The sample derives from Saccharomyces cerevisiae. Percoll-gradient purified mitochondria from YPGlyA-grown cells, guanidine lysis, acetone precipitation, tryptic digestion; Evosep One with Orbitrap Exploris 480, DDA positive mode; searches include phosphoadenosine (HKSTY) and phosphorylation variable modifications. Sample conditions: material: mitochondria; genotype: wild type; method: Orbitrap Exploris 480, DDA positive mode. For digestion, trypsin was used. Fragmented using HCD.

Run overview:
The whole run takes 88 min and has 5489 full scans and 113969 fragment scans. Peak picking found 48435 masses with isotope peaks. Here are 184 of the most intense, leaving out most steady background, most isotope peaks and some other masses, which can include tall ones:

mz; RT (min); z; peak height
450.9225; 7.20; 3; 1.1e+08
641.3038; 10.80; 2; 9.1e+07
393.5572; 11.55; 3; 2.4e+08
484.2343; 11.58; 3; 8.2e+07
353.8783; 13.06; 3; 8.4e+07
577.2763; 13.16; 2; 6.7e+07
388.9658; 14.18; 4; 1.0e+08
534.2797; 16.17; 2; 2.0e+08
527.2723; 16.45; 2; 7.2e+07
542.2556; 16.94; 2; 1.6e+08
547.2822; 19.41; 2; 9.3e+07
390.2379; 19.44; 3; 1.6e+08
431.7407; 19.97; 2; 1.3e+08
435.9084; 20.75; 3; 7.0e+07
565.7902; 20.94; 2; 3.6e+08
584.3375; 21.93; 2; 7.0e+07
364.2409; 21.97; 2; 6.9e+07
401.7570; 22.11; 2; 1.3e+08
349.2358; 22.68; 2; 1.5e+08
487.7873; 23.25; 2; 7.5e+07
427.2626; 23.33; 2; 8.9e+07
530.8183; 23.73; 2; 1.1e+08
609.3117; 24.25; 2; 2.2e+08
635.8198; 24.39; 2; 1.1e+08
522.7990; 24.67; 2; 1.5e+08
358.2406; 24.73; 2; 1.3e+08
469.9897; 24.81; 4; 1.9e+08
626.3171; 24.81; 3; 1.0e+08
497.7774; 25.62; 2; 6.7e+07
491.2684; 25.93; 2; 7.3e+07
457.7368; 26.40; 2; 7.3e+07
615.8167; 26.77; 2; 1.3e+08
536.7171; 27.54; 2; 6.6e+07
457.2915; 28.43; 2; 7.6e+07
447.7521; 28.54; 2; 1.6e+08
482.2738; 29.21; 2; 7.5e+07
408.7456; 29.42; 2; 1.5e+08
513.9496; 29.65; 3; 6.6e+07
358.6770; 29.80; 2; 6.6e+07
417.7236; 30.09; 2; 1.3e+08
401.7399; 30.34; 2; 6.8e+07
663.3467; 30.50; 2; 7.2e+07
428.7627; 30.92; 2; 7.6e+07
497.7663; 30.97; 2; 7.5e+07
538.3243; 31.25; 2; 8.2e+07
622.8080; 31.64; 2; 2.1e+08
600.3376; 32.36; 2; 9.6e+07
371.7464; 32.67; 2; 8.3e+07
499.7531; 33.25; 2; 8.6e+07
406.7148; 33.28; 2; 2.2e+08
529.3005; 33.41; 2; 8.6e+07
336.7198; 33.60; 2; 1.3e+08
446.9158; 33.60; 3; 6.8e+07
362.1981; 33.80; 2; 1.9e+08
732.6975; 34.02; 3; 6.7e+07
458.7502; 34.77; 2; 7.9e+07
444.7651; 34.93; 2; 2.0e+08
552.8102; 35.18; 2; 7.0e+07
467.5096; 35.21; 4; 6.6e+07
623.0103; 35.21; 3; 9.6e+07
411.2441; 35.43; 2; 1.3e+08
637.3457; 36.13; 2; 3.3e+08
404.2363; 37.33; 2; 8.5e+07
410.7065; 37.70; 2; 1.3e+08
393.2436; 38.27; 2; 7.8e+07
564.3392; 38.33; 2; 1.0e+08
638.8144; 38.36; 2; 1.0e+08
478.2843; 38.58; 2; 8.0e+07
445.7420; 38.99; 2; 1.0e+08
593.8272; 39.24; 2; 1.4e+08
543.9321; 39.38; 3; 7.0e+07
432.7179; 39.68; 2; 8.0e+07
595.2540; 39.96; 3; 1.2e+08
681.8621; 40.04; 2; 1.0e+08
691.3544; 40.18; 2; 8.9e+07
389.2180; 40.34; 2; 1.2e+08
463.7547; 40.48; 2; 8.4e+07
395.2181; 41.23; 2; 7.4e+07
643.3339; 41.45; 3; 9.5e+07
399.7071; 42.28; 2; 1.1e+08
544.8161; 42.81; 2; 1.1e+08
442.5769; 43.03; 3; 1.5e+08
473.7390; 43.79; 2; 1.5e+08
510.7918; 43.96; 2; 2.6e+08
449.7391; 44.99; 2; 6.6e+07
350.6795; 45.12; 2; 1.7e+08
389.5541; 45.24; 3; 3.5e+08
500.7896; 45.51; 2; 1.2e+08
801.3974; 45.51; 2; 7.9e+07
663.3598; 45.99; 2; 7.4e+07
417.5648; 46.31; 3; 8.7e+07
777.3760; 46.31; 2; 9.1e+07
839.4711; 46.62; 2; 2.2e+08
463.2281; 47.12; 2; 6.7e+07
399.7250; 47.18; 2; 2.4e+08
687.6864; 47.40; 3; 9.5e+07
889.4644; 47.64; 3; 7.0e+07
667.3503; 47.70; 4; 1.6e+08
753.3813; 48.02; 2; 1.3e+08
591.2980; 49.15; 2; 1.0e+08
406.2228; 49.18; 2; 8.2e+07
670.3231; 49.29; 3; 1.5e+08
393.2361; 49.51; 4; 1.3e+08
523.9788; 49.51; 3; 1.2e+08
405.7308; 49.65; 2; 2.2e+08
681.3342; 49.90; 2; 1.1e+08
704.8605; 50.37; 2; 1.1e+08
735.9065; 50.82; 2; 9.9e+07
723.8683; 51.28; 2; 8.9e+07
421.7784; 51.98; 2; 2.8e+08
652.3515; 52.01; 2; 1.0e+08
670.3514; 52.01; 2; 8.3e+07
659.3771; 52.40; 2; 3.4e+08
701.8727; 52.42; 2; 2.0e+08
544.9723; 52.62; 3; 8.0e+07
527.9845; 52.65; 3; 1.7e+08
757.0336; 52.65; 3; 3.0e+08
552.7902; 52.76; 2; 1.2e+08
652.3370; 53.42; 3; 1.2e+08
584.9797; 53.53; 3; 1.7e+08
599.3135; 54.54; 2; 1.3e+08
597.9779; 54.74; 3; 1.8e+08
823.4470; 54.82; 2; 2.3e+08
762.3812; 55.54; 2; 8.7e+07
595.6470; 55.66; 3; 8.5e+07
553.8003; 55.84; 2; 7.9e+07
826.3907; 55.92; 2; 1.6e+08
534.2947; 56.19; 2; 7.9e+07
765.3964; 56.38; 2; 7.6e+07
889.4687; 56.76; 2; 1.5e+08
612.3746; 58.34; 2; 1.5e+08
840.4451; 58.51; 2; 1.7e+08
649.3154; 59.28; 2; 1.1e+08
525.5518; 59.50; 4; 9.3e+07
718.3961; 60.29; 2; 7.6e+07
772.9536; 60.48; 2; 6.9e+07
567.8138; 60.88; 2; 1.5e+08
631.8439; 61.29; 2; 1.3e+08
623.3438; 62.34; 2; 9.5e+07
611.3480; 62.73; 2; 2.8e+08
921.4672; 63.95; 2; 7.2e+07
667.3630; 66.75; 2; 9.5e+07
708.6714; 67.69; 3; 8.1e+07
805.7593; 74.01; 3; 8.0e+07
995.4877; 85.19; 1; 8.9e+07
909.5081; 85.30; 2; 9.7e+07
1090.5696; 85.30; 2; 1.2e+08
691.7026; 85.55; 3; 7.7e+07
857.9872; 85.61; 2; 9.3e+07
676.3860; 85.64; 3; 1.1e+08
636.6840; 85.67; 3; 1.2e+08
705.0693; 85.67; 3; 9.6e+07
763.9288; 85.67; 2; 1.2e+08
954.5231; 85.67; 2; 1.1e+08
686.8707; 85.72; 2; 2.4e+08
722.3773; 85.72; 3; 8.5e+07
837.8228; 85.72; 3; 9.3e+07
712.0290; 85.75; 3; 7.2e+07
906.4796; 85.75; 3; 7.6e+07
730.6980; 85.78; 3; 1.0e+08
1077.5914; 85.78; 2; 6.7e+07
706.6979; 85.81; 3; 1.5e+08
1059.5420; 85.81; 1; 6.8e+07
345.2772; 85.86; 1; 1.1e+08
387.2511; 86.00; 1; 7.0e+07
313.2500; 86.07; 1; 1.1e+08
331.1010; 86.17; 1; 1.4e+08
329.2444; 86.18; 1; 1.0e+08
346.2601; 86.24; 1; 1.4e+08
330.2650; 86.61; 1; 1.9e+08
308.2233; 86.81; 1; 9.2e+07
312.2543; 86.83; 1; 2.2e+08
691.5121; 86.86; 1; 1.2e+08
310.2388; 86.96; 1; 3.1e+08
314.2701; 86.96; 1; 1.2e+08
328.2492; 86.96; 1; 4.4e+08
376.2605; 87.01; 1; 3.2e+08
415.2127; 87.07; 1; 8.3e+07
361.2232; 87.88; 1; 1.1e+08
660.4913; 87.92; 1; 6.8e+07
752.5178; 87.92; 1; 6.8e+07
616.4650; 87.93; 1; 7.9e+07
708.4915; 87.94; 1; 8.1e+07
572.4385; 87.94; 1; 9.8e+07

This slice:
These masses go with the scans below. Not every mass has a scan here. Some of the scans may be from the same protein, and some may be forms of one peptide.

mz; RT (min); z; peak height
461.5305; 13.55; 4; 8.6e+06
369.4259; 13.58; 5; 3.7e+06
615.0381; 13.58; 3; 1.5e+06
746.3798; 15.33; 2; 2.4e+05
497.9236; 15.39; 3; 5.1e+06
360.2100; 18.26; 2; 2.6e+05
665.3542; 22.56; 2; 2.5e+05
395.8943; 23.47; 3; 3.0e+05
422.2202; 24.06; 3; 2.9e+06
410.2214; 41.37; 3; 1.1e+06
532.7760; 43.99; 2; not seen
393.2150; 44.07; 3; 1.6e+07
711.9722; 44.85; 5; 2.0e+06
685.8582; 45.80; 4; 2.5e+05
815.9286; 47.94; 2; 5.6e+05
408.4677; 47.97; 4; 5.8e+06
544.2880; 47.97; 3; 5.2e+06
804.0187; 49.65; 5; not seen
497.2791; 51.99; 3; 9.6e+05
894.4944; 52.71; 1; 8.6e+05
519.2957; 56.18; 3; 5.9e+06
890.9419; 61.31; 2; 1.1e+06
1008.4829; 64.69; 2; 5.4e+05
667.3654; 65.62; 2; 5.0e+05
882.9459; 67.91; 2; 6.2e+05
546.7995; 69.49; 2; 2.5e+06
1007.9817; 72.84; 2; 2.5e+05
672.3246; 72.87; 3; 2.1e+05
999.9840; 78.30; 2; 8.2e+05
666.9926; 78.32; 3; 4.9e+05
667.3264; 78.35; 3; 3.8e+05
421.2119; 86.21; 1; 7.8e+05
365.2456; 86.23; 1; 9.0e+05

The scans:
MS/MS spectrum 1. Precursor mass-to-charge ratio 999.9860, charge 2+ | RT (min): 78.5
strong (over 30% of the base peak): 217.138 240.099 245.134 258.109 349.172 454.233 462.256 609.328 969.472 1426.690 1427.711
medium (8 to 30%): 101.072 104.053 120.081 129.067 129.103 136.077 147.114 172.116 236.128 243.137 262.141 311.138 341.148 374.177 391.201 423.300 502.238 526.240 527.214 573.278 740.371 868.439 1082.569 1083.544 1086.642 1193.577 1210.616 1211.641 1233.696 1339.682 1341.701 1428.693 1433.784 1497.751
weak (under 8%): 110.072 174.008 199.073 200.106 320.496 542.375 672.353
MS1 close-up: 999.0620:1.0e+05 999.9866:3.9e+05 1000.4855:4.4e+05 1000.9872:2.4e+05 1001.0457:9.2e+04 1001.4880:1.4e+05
Interpreted peaks:
101.072  Q immonium
104.053  M immonium
120.081  F immonium
129.103  y1-H2O
147.114  y1
200.106  internal QA
217.138  a2
240.099  internal EQ-H2O
243.137  internal IE
245.134  b2
258.109  internal EQ
262.141  y2
349.172  y3
374.177  b3
462.256  y4
502.238  b4
573.278  b5
609.328  y5
740.371  y6
868.439  y7
969.472  y8
1082.569  y9
1193.577  y10-NH3
1210.616  y10
1339.682  y11
1426.690  y12
1497.751  y13
First choice: MIEQASEQITQMFLSDK (very strong, 99%)
Source protein: Mitochondrial escape protein 2 (YME2, P32843)

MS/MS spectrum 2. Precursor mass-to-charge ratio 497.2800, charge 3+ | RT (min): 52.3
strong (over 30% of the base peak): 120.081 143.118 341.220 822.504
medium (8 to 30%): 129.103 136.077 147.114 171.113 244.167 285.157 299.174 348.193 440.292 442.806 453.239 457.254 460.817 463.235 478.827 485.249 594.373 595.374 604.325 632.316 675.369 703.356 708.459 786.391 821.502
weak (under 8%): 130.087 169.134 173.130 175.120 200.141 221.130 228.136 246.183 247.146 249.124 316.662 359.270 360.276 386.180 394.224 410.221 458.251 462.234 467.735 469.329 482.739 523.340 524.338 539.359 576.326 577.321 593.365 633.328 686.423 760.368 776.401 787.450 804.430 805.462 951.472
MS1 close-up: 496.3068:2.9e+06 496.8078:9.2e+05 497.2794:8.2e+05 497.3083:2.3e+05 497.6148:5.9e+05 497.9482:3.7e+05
Interpreted peaks:
120.081  F immonium
129.103  y1-H2O
130.087  y1-NH3
147.114  y1
171.113  y3++
244.167  y2
316.662  b6++
341.220  y3
348.193  internal TFV
386.180  b4
440.292  y4
457.254  a5
485.249  b5
539.359  y5
604.325  a6
632.316  b6
686.423  y6
703.356  b7
786.391  b8-H2O
951.472  b9
First choice: RDGGVFATFVVPPK (very strong, 99%)
Source protein: Mitochondrial escape protein 2 (YME2, P32843)

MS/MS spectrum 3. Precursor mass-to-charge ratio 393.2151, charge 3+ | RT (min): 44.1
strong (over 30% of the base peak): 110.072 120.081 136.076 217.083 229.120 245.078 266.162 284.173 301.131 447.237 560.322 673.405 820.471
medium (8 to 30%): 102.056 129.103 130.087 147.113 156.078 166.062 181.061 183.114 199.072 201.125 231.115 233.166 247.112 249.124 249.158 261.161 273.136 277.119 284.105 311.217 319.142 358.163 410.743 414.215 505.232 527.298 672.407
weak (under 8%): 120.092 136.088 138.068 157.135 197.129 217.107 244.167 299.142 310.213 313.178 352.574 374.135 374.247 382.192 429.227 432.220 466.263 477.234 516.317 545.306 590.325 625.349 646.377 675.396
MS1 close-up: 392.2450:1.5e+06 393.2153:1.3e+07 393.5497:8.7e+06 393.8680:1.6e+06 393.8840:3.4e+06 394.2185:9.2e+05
Interpreted peaks:
102.056  E immonium
110.072  H immonium
120.081  F immonium
129.103  y1-H2O
130.087  y1-NH3
136.076  Y immonium
147.113  y1
201.125  a2
217.083  internal DE-CO
229.120  b2
233.166  internal FL-CO
245.078  internal DE
249.124  internal EF-CO
261.161  internal FL
266.162  y2-H2O
273.136  internal YH-CO
277.119  internal EF
284.173  y2
301.131  internal YH
358.163  b3
374.247  internal FLI
410.743  y6++
414.215  internal IYH
429.227  y3-H2O
447.237  y3
466.263  y7-H2O++
477.234  a4
505.232  b4
527.298  internal LIYH
560.322  y4
673.405  y5
820.471  y6
First choice: LDEFLIYHK (very strong, 99%)
Source protein: Small ribosomal subunit protein mS27 (MRP13, P12686)

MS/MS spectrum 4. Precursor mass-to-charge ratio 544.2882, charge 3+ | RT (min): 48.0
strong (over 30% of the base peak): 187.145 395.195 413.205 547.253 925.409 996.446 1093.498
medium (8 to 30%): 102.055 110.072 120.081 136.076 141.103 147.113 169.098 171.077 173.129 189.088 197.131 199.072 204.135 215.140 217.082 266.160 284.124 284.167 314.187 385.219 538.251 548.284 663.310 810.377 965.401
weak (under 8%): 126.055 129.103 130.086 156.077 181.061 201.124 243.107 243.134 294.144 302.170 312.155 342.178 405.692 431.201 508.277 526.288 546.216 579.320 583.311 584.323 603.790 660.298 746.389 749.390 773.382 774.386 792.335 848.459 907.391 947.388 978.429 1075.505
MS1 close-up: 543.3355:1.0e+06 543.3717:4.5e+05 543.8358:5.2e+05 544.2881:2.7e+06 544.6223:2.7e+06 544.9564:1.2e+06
Interpreted peaks:
102.055  E immonium
110.072  H immonium
129.103  y1-H2O
130.086  y1-NH3
136.076  Y immonium
147.113  y1
266.160  y2-H2O
284.167  y2
583.311  y5
746.389  y6
First choice: YAHMVGLLYGIEHK (strong, 90%)
Source protein: Small ribosomal subunit protein mS27 (MRP13, P12686)

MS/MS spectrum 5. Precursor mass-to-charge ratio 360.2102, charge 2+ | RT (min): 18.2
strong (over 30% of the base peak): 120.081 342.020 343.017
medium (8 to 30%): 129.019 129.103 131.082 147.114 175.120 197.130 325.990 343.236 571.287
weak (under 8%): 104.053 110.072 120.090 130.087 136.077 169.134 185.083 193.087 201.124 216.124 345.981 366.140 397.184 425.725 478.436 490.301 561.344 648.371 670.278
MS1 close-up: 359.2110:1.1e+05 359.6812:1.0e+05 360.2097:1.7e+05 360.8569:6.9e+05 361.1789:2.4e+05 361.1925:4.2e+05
Interpreted peaks:
120.081  F immonium
129.103  y1-H2O
130.087  y1-NH3
131.082  a2
147.114  y1
343.236  y3
490.301  y4
561.344  y5
648.371  y6
First choice: ASAFPVK (very strong, 99%)
Source protein: Mitochondrial escape protein 2 (YME2, P32843)

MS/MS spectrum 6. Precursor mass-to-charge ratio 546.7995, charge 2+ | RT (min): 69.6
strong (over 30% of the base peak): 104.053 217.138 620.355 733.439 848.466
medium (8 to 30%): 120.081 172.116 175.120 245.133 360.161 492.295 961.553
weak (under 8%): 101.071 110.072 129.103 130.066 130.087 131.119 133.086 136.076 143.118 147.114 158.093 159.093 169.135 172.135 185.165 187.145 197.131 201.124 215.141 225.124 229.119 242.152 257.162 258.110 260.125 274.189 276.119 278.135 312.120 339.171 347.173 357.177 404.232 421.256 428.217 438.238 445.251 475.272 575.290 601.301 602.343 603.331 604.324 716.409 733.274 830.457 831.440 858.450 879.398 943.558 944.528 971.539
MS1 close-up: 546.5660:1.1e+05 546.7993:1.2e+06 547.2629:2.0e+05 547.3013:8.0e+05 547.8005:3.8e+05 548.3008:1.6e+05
Interpreted peaks:
101.071  Q immonium
104.053  M immonium
120.081  F immonium
158.093  y1-NH3
175.120  y1
201.124  internal LD-CO
217.138  a2
229.119  internal LD
242.152  internal LQ
245.133  b2
257.162  y2-NH3
274.189  y2
347.173  internal QAF
357.177  internal DLQ
360.161  b3
404.232  y3-NH3
421.256  y3
428.217  internal DLQA
475.272  y4-NH3
492.295  y4
601.301  b5
603.331  y5-NH3
620.355  y5
716.409  y6-NH3
733.439  y6
830.457  y7-H2O
831.440  y7-NH3
848.466  y7
944.528  y8-NH3
961.553  y8
First choice: MLDLQAFVR (very strong, 99%)
Source protein: Mitochondrial escape protein 2 (YME2, P32843)

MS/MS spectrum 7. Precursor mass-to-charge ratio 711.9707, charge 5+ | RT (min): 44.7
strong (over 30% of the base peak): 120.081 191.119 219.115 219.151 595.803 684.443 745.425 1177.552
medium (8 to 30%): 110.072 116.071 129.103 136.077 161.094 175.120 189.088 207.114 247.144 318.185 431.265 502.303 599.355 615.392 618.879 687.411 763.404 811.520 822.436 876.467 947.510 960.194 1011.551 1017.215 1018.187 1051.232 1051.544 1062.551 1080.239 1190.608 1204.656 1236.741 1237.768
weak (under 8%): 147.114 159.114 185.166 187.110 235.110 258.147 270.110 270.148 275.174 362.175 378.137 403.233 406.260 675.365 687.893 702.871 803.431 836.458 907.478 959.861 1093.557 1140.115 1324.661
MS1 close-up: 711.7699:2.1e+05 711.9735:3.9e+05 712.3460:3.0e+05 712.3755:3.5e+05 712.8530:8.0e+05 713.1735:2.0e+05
Interpreted peaks:
110.072  H immonium
120.081  F immonium
136.077  Y immonium
175.120  y1
191.119  a2
219.115  b2
258.147  internal GTV
318.185  b3
403.233  y3
406.260  y7++
502.303  y4
615.392  y5
618.879  y11++
687.411  y12++
811.520  y7
959.861  y25+++
960.194  y25+++ M+1
1017.215  y27+++
1051.544  b29+++
1236.741  y11
First choice: AFVSTGDGTVNVKEEDYLQQHPEAKPVIVIDR selected as M+1 (very weak, 30%); AFVSTGDGTVN[Deamidated]VKEEDYLQQHPEAKPVIVIDR (very weak, 25%); AFVSTGDGTVNVKEEDYLQQ[Deamidated]HPEAKPVIVIDR (very weak, 15%); AFVSTGDGTVNVKEEDYLQ[Deamidated]QHPEAKPVIVIDR (very weak, 15%)
Source protein: Mitochondrial escape protein 2 (YME2, P32843)

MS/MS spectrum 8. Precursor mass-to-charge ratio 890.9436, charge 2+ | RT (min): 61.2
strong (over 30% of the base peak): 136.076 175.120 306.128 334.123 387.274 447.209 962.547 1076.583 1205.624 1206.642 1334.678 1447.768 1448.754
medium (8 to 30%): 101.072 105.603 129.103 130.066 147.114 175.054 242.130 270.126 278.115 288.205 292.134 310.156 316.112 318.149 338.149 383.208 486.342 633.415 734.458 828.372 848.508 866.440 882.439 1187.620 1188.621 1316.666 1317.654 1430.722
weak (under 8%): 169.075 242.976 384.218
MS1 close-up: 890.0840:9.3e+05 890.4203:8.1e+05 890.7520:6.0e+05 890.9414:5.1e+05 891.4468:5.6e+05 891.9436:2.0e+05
Interpreted peaks:
175.120  y1
270.126  b2-CH4SO
288.205  y2
306.128  a2
316.112  b2-H2O
334.123  b2
383.208  b3-CH4SO
387.274  y3
447.209  b3
486.342  y4
633.415  y5
734.458  y6
848.508  y7
882.439  precursor-NH3++
962.547  y8
1076.583  y9
1187.620  y10-H2O
1188.621  y10-NH3
1205.624  y10
1316.666  y11-H2O
1317.654  y11-NH3
1334.678  y11
1430.722  y12-NH3
1447.768  y12
First choice: M[Oxidation]WLEENNNTFVVIR (very strong, 99%)
Source protein: Mitochondrial escape protein 2 (YME2, P32843)

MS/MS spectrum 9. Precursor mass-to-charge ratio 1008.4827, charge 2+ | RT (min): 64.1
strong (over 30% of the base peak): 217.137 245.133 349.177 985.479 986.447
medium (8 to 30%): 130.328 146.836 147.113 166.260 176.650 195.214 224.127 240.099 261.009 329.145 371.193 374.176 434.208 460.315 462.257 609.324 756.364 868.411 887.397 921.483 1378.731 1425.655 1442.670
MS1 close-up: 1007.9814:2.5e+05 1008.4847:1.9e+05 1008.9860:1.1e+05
Interpreted peaks:
147.113  y1
217.137  a2
245.133  b2
329.145  internal EQA
349.177  y3
371.193  internal IEQ
374.176  b3
462.257  y4
609.324  y5
756.364  y6
985.479  y8
1425.655  y12-NH3
First choice: MIEQASEQITQM[Oxidation]FLSDK selected as M+1 (very strong, 99%)
Source protein: Mitochondrial escape protein 2 (YME2, P32843)

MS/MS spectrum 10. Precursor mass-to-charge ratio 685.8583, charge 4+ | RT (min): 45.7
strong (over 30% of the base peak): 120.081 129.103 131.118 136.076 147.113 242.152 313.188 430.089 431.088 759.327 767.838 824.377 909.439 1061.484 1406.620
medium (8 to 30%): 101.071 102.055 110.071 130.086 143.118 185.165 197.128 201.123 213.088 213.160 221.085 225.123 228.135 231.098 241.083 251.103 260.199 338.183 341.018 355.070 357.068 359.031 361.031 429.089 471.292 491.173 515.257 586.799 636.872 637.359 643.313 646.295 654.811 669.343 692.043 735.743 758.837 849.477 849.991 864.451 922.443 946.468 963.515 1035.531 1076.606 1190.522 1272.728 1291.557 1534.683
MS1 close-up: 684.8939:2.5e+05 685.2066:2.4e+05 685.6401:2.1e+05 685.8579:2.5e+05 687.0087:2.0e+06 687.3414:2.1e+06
Interpreted peaks:
101.071  Q immonium
102.055  a1
110.071  H immonium
120.081  F immonium
129.103  y1-H2O
130.086  y1-NH3
136.076  Y immonium
147.113  y1
231.098  a2
241.083  b2-H2O
636.872  y11++
824.377  b14-NH3++
849.477  y15++
864.451  y7
963.515  y8
1076.606  y9
1272.728  y11
First choice: EEDYLQQHPEAKPVIVIDRFEGK (strong, 90%)
Source protein: Mitochondrial escape protein 2 (YME2, P32843)

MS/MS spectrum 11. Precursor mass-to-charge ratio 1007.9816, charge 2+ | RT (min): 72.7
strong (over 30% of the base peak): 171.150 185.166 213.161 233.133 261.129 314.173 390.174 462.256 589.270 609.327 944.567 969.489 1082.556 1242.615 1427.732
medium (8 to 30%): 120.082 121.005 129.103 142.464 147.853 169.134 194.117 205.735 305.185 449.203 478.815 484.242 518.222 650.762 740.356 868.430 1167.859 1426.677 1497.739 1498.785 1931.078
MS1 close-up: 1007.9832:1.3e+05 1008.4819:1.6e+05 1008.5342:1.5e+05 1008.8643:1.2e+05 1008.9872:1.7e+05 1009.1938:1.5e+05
Against scan 1, this peptide measures about 15.99 Da heavier. The peaks in common include that scan's y4, y5, y6, y7, y8, y9, y12 and y13. Shifted by that mass: that scan's b2 to 261.129, b3 to 390.174, b4 to 518.222, b5 to 589.270.
Interpreted peaks:
120.082  F immonium
129.103  y1-H2O
233.133  a2
261.129  b2
390.174  b3
462.256  y4
518.222  b4
589.270  b5
609.327  y5
740.356  y6
868.430  y7
969.489  y8
1082.556  y9
1426.677  y12
1497.739  y13
First choice: M[Oxidation]IEQASEQITQMFLSDK (very strong, 99%)
Source protein: Mitochondrial escape protein 2 (YME2, P32843)

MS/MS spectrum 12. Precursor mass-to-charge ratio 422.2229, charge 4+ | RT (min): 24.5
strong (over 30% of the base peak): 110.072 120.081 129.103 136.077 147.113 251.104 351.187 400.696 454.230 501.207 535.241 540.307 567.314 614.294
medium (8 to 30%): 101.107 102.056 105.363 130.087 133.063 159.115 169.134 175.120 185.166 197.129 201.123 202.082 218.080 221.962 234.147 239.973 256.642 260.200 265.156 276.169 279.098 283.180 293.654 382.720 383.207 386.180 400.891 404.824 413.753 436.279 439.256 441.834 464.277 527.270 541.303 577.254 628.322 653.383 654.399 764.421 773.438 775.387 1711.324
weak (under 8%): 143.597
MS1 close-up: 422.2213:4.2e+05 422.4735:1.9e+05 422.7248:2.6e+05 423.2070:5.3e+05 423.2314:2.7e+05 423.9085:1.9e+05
Interpreted peaks:
110.072  H immonium
120.081  F immonium
175.120  y1
276.169  y2
351.187  b3
382.720  b7++
436.279  a4
464.277  b4
527.270  y4
628.322  y5
764.421  b7
775.387  y6
First choice: RGHLVSNFFTNHTR (very strong, 99%)
Source protein: Mitochondrial escape protein 2 (YME2, P32843)

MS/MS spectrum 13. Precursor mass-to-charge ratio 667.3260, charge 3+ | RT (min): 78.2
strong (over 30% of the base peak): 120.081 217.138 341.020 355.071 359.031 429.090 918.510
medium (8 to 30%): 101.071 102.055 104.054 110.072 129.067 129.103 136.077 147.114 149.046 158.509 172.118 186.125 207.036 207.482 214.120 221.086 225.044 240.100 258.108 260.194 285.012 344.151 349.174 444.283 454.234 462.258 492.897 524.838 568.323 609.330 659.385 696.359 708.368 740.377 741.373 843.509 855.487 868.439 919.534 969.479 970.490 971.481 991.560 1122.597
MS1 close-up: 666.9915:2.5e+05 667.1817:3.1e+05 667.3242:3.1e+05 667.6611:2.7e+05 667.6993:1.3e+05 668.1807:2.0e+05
Interpreted peaks:
101.071  Q immonium
102.055  E immonium
104.054  M immonium
120.081  F immonium
129.103  y1-H2O
147.114  y1
217.138  a2
349.174  y3
462.258  y4
609.330  y5
740.377  y6
868.439  y7
969.479  y8
970.490  y8 M+1
First choice: MIEQASEQITQMFLSDK selected as M+1 (strong, 90%)
Source protein: Mitochondrial escape protein 2 (YME2, P32843)

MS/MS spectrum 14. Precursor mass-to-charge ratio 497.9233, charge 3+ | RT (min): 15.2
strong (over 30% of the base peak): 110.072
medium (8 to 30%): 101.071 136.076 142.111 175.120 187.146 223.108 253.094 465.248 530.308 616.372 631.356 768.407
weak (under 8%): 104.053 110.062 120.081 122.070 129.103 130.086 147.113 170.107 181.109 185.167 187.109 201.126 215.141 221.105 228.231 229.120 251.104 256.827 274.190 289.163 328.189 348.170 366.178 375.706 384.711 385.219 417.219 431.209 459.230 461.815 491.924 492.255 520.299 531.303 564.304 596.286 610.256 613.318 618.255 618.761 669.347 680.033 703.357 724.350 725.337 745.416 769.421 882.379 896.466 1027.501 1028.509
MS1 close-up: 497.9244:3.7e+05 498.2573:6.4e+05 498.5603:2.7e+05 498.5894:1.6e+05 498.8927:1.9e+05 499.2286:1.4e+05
Interpreted peaks:
101.071  Q immonium
104.053  M immonium
110.072  H immonium
175.120  y1
187.146  internal TL-CO
201.126  internal DL-CO
215.141  internal TL
229.120  internal DL
253.094  b2
289.163  y2
328.189  internal DLV
348.170  b3-H2O
366.178  b3
375.706  y6-H2O++
384.711  y6++
417.219  y3
431.209  b7++
459.230  internal DLVM
465.248  b4
491.924  precursor-H2O+++
492.255  precursor-NH3+++
530.308  y4
596.286  b5
631.356  y5
669.347  y11-NH3++
724.350  b6
768.407  y6
896.466  y7
1027.501  y8
1028.509  y8 M+1
First choice: HDLVMQHTLQNR (very strong, 99%)
Source protein: Mitochondrial escape protein 2 (YME2, P32843)

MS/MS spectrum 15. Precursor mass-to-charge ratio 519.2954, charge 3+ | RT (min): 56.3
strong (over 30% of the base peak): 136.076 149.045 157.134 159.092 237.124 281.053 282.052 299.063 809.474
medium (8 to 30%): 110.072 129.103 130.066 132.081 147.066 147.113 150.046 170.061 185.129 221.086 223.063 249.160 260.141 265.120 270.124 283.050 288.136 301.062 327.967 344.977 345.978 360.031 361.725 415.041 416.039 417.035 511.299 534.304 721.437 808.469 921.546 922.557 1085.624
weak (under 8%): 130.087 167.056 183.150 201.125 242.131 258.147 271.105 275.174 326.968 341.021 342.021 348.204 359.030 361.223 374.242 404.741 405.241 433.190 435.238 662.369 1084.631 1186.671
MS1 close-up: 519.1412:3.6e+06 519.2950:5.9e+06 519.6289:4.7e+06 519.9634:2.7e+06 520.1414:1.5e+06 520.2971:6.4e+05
Interpreted peaks:
110.072  H immonium
129.103  y1-H2O
130.087  y1-NH3
136.076  Y immonium
147.113  y1
157.134  a2
159.092  W immonium
185.129  b2
258.147  y2-NH3
275.174  y2
348.204  internal PIH
361.223  y6++
374.242  y3
404.741  y7++
435.238  internal SPIH
511.299  y4
534.304  y9-NH3++
721.437  y6
808.469  y7
921.546  y8
1084.631  y9
First choice: AIWTYISPIHVQK (very strong, 99%)
Source protein: Small ribosomal subunit protein mS27 (MRP13, P12686)

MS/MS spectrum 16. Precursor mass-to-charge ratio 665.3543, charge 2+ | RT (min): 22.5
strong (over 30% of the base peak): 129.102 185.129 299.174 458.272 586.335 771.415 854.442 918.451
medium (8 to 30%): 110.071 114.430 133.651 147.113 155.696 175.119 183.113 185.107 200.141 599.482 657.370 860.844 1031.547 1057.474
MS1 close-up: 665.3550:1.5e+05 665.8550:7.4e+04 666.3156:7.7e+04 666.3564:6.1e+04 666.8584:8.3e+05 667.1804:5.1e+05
Interpreted peaks:
175.119  y1
185.129  b2
299.174  b3
458.272  y4
586.335  y5
657.370  y6
771.415  y7
918.451  y8
1031.547  y9
First choice: LANLM[Oxidation]NAQPSVR (very strong, 99%)
Source protein: Mitochondrial escape protein 2 (YME2, P32843)

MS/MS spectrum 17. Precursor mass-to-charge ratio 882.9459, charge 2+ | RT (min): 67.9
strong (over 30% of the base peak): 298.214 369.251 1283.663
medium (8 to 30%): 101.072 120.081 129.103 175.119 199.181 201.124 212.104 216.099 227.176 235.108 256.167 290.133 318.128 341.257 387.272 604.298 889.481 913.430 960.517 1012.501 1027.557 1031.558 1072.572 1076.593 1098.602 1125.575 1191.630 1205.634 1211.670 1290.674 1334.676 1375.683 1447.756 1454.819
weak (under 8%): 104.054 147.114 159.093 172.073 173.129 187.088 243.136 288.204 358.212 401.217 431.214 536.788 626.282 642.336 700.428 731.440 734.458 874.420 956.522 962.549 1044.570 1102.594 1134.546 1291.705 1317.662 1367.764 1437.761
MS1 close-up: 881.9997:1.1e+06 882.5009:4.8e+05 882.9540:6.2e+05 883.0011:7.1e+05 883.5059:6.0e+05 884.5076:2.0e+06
Against scan 8, this peptide measures about 16.00 Da lighter. The peaks in common include scan 8's y2, y3, y6, y8, y9, y10, y11 and y12. Moved by the same mass: scan 8's b2 to 318.128, b3 to 431.214.
Interpreted peaks:
104.054  M immonium
120.081  F immonium
159.093  W immonium
175.119  y1
288.204  y2
290.133  a2
318.128  b2
387.272  y3
431.214  b3
734.458  y6
962.549  y8
1076.593  y9
1205.634  y10
1334.676  y11
1447.756  y12
First choice: MWLEENNNTFVVIR (very strong, 99%)
Source protein: Mitochondrial escape protein 2 (YME2, P32843)

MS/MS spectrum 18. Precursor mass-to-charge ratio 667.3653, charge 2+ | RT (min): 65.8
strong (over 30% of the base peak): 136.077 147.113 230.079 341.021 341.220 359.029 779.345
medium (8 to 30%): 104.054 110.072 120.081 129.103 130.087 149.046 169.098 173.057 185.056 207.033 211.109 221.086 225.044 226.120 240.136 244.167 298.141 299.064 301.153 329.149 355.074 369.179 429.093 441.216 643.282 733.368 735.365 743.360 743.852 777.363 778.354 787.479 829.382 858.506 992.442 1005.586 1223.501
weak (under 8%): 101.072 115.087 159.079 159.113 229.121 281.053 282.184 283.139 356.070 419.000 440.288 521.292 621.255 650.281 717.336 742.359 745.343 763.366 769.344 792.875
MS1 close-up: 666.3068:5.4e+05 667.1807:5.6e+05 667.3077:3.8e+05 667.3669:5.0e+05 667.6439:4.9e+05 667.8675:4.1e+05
Relative to scan 2, the neutral mass is about 156.10 Da lighter. The peaks in common include that scan's y1, y2, y3 and y4. Shifted by that mass: that scan's b4 to 230.079 (b3 here), b5 to 329.149 (b4 here).
Interpreted peaks:
120.081  F immonium
129.103  y1-H2O
130.087  y1-NH3
147.113  y1
173.057  b2
230.079  b3
244.167  y2
301.153  a4
329.149  b4
341.220  y3
440.288  y4
777.363  b8-H2O
787.479  y7
858.506  y8
1005.586  y9
First choice: DGGVFATFVVPPK (very strong, 99%)
Source protein: Mitochondrial escape protein 2 (YME2, P32843)

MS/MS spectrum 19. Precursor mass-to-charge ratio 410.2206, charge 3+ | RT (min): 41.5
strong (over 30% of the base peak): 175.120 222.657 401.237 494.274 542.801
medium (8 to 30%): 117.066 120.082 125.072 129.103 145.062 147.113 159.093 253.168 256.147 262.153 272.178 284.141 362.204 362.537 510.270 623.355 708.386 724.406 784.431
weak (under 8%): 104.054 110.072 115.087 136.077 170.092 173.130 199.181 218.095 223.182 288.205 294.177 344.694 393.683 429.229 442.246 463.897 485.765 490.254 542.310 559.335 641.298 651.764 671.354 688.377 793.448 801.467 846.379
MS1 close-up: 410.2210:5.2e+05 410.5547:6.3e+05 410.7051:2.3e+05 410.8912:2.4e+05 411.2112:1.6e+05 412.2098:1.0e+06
Interpreted peaks:
117.066  a2
145.062  b2
159.093  W immonium
175.120  y1
222.657  y3++
256.147  internal PW-CO
284.141  internal PW
344.694  y5++
362.204  y8+++
362.537  y8+++ M+1
401.237  y6++
485.765  y7-NH3++
494.274  y7++
542.310  y4-NH3
542.801  y8++
559.335  y4
641.298  internal PWIED
671.354  y5-NH3
688.377  y5
784.431  y6-NH3
801.467  y6
First choice: GSPWIEDLRR (very strong, 99%)
Source protein: Mitochondrial escape protein 2 (YME2, P32843)

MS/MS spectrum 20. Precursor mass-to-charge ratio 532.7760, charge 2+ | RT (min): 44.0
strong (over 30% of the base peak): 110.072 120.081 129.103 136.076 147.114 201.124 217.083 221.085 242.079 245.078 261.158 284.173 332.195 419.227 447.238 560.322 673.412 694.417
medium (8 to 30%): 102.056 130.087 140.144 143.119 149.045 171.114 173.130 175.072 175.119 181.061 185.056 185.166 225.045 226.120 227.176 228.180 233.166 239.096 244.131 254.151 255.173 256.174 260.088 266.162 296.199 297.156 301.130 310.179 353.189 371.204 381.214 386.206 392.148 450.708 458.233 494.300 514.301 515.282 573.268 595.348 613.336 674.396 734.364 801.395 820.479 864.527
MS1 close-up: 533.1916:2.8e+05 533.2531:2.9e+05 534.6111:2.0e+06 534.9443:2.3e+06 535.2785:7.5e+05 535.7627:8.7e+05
Compared with scan 3, this peptide measures about 113.09 Da lighter. Shared peaks include that scan's y1, y2, y3, y4, y5 and y6. Shifted by that mass: that scan's b3 to 245.078 (b2 here), b4 to 392.148 (b3 here).
Interpreted peaks:
102.056  E immonium
110.072  H immonium
120.081  F immonium
129.103  y1-H2O
130.087  y1-NH3
136.076  Y immonium
147.114  y1
217.083  a2
245.078  b2
266.162  y2-H2O
284.173  y2
392.148  b3
447.238  y3
560.322  y4
673.412  y5
820.479  y6
First choice: DEFLIYHK (very strong, 99%)
Source protein: Small ribosomal subunit protein mS27 (MRP13, P12686)

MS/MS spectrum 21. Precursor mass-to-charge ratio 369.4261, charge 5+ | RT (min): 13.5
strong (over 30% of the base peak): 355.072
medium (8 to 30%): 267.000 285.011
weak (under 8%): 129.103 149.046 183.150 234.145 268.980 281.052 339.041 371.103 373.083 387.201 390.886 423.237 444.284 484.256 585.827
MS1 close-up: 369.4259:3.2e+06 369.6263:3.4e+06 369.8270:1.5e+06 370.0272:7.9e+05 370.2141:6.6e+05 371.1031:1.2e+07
Interpreted peaks:
129.103  y1-H2O
234.145  y2
387.201  b3
444.284  y4
484.256  b4
First choice: TREPLQPRPPVKPLSK (strong, 90%)
Source protein: Small ribosomal subunit protein mS27 (MRP13, P12686)

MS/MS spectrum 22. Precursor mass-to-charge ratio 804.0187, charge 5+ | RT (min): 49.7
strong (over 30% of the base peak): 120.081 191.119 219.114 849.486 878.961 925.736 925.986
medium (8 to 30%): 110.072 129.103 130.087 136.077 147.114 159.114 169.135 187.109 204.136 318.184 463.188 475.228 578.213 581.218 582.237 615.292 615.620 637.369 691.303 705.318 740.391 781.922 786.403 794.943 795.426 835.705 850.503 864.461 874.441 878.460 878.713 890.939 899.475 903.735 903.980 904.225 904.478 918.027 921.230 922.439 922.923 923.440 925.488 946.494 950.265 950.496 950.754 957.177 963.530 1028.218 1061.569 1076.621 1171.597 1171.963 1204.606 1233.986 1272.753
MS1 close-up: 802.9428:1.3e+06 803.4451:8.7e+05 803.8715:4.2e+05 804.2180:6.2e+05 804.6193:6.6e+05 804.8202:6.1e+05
Compared with scan 10, the neutral mass is about 1275.65 Da heavier. Shared peaks include scan 10's y1, y7, y8, y9, y11 and y15++.
Interpreted peaks:
110.072  H immonium
120.081  F immonium
129.103  y1-H2O
130.087  y1-NH3
136.077  Y immonium
147.114  y1
187.109  y2-NH3
191.119  a2
204.136  y2
219.114  b2
318.184  b3
849.486  y15++
864.461  y7
918.027  y16++
946.494  y8-NH3
963.530  y8
1076.621  y9
1204.606  y32+++
1272.753  y11
First choice: AFVSTGDGTVNVKEEDYLQQHPEAKPVIVIDRFEGK (strong, 90%)
Source protein: Mitochondrial escape protein 2 (YME2, P32843)

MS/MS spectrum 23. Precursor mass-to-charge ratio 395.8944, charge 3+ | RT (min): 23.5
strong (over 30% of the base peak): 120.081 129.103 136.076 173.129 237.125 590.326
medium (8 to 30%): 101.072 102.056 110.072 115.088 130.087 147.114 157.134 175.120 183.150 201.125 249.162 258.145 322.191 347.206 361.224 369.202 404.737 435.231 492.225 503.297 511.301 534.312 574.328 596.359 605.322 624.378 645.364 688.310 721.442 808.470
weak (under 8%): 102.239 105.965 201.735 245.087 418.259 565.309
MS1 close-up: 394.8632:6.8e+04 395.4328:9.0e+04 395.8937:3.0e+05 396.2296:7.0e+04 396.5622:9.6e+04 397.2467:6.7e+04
Relative to scan 15, this peptide measures about 370.20 Da lighter. The peaks in common include that scan's y1, y4, y6, y6++, y7 and y7++.
Interpreted peaks:
101.072  Q immonium
110.072  H immonium
129.103  y1-H2O
130.087  y1-NH3
136.076  Y immonium
147.114  y1
237.125  a2
258.145  y2-NH3
361.224  y6++
404.737  y7++
511.301  y4
624.378  y5
721.442  y6
808.470  y7
First choice: TYISPIHVQK (very strong, 99%)
Source protein: Small ribosomal subunit protein mS27 (MRP13, P12686)

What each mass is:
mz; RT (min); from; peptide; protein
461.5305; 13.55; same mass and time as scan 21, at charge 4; TREPLQPRPPVKPLSK; MRP13
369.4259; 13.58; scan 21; TREPLQPRPPVKPLSK; MRP13
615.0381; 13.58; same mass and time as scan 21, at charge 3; TREPLQPRPPVKPLSK; MRP13
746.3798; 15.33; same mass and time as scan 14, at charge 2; HDLVMQHTLQNR; YME2
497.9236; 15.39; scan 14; HDLVMQHTLQNR; YME2
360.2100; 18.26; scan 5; ASAFPVK; YME2
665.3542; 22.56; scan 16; LANLM[Oxidation]NAQPSVR; YME2
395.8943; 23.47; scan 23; TYISPIHVQK; MRP13
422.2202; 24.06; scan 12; RGHLVSNFFTNHTR; YME2
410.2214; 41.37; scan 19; GSPWIEDLRR; YME2
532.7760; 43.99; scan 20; DEFLIYHK; MRP13
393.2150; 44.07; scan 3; LDEFLIYHK; MRP13
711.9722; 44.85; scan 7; AFVSTGDGTVNVKEEDYLQQHPEAKPVIVIDR selected as M+1 (modification uncertain); YME2
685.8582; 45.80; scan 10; EEDYLQQHPEAKPVIVIDRFEGK; YME2
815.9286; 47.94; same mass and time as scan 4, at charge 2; YAHMVGLLYGIEHK; MRP13
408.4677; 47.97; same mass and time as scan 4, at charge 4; YAHMVGLLYGIEHK; MRP13
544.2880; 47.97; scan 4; YAHMVGLLYGIEHK; MRP13
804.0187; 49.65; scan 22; AFVSTGDGTVNVKEEDYLQQHPEAKPVIVIDRFEGK; YME2
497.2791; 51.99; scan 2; RDGGVFATFVVPPK; YME2
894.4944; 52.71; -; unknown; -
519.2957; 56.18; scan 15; AIWTYISPIHVQK; MRP13
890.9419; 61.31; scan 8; M[Oxidation]WLEENNNTFVVIR; YME2
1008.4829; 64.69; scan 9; MIEQASEQITQM[Oxidation]FLSDK selected as M+1; YME2
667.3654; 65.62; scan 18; DGGVFATFVVPPK; YME2
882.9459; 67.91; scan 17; MWLEENNNTFVVIR; YME2
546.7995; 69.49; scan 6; MLDLQAFVR; YME2
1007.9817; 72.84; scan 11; M[Oxidation]IEQASEQITQMFLSDK; YME2
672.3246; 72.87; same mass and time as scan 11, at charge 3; M[Oxidation]IEQASEQITQMFLSDK; YME2
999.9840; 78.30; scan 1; MIEQASEQITQMFLSDK; YME2
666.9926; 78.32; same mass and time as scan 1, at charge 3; MIEQASEQITQMFLSDK; YME2
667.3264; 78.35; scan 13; MIEQASEQITQMFLSDK selected as M+1; YME2
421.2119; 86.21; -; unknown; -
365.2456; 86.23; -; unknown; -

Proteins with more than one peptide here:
- Scans 1, 2, 5, 6, 7, 8, 9, 10, 11, 12, 13, 14, 16, 17, 18, 19 and 22: 13 peptides of Mitochondrial escape protein 2 (YME2, P32843). These scans cover residues 32-43, 136-149, 178-194, 274-287, 373-386, 394-405, 492-527, 660-668 and 683-699 of its 850 residues.
- Scans 3, 4, 15, 20, 21 and 23: 6 peptides of Small ribosomal subunit protein mS27 (MRP13, P12686). These scans cover residues 48-56, 84-99, 132-144 and 156-169 of its 339 residues.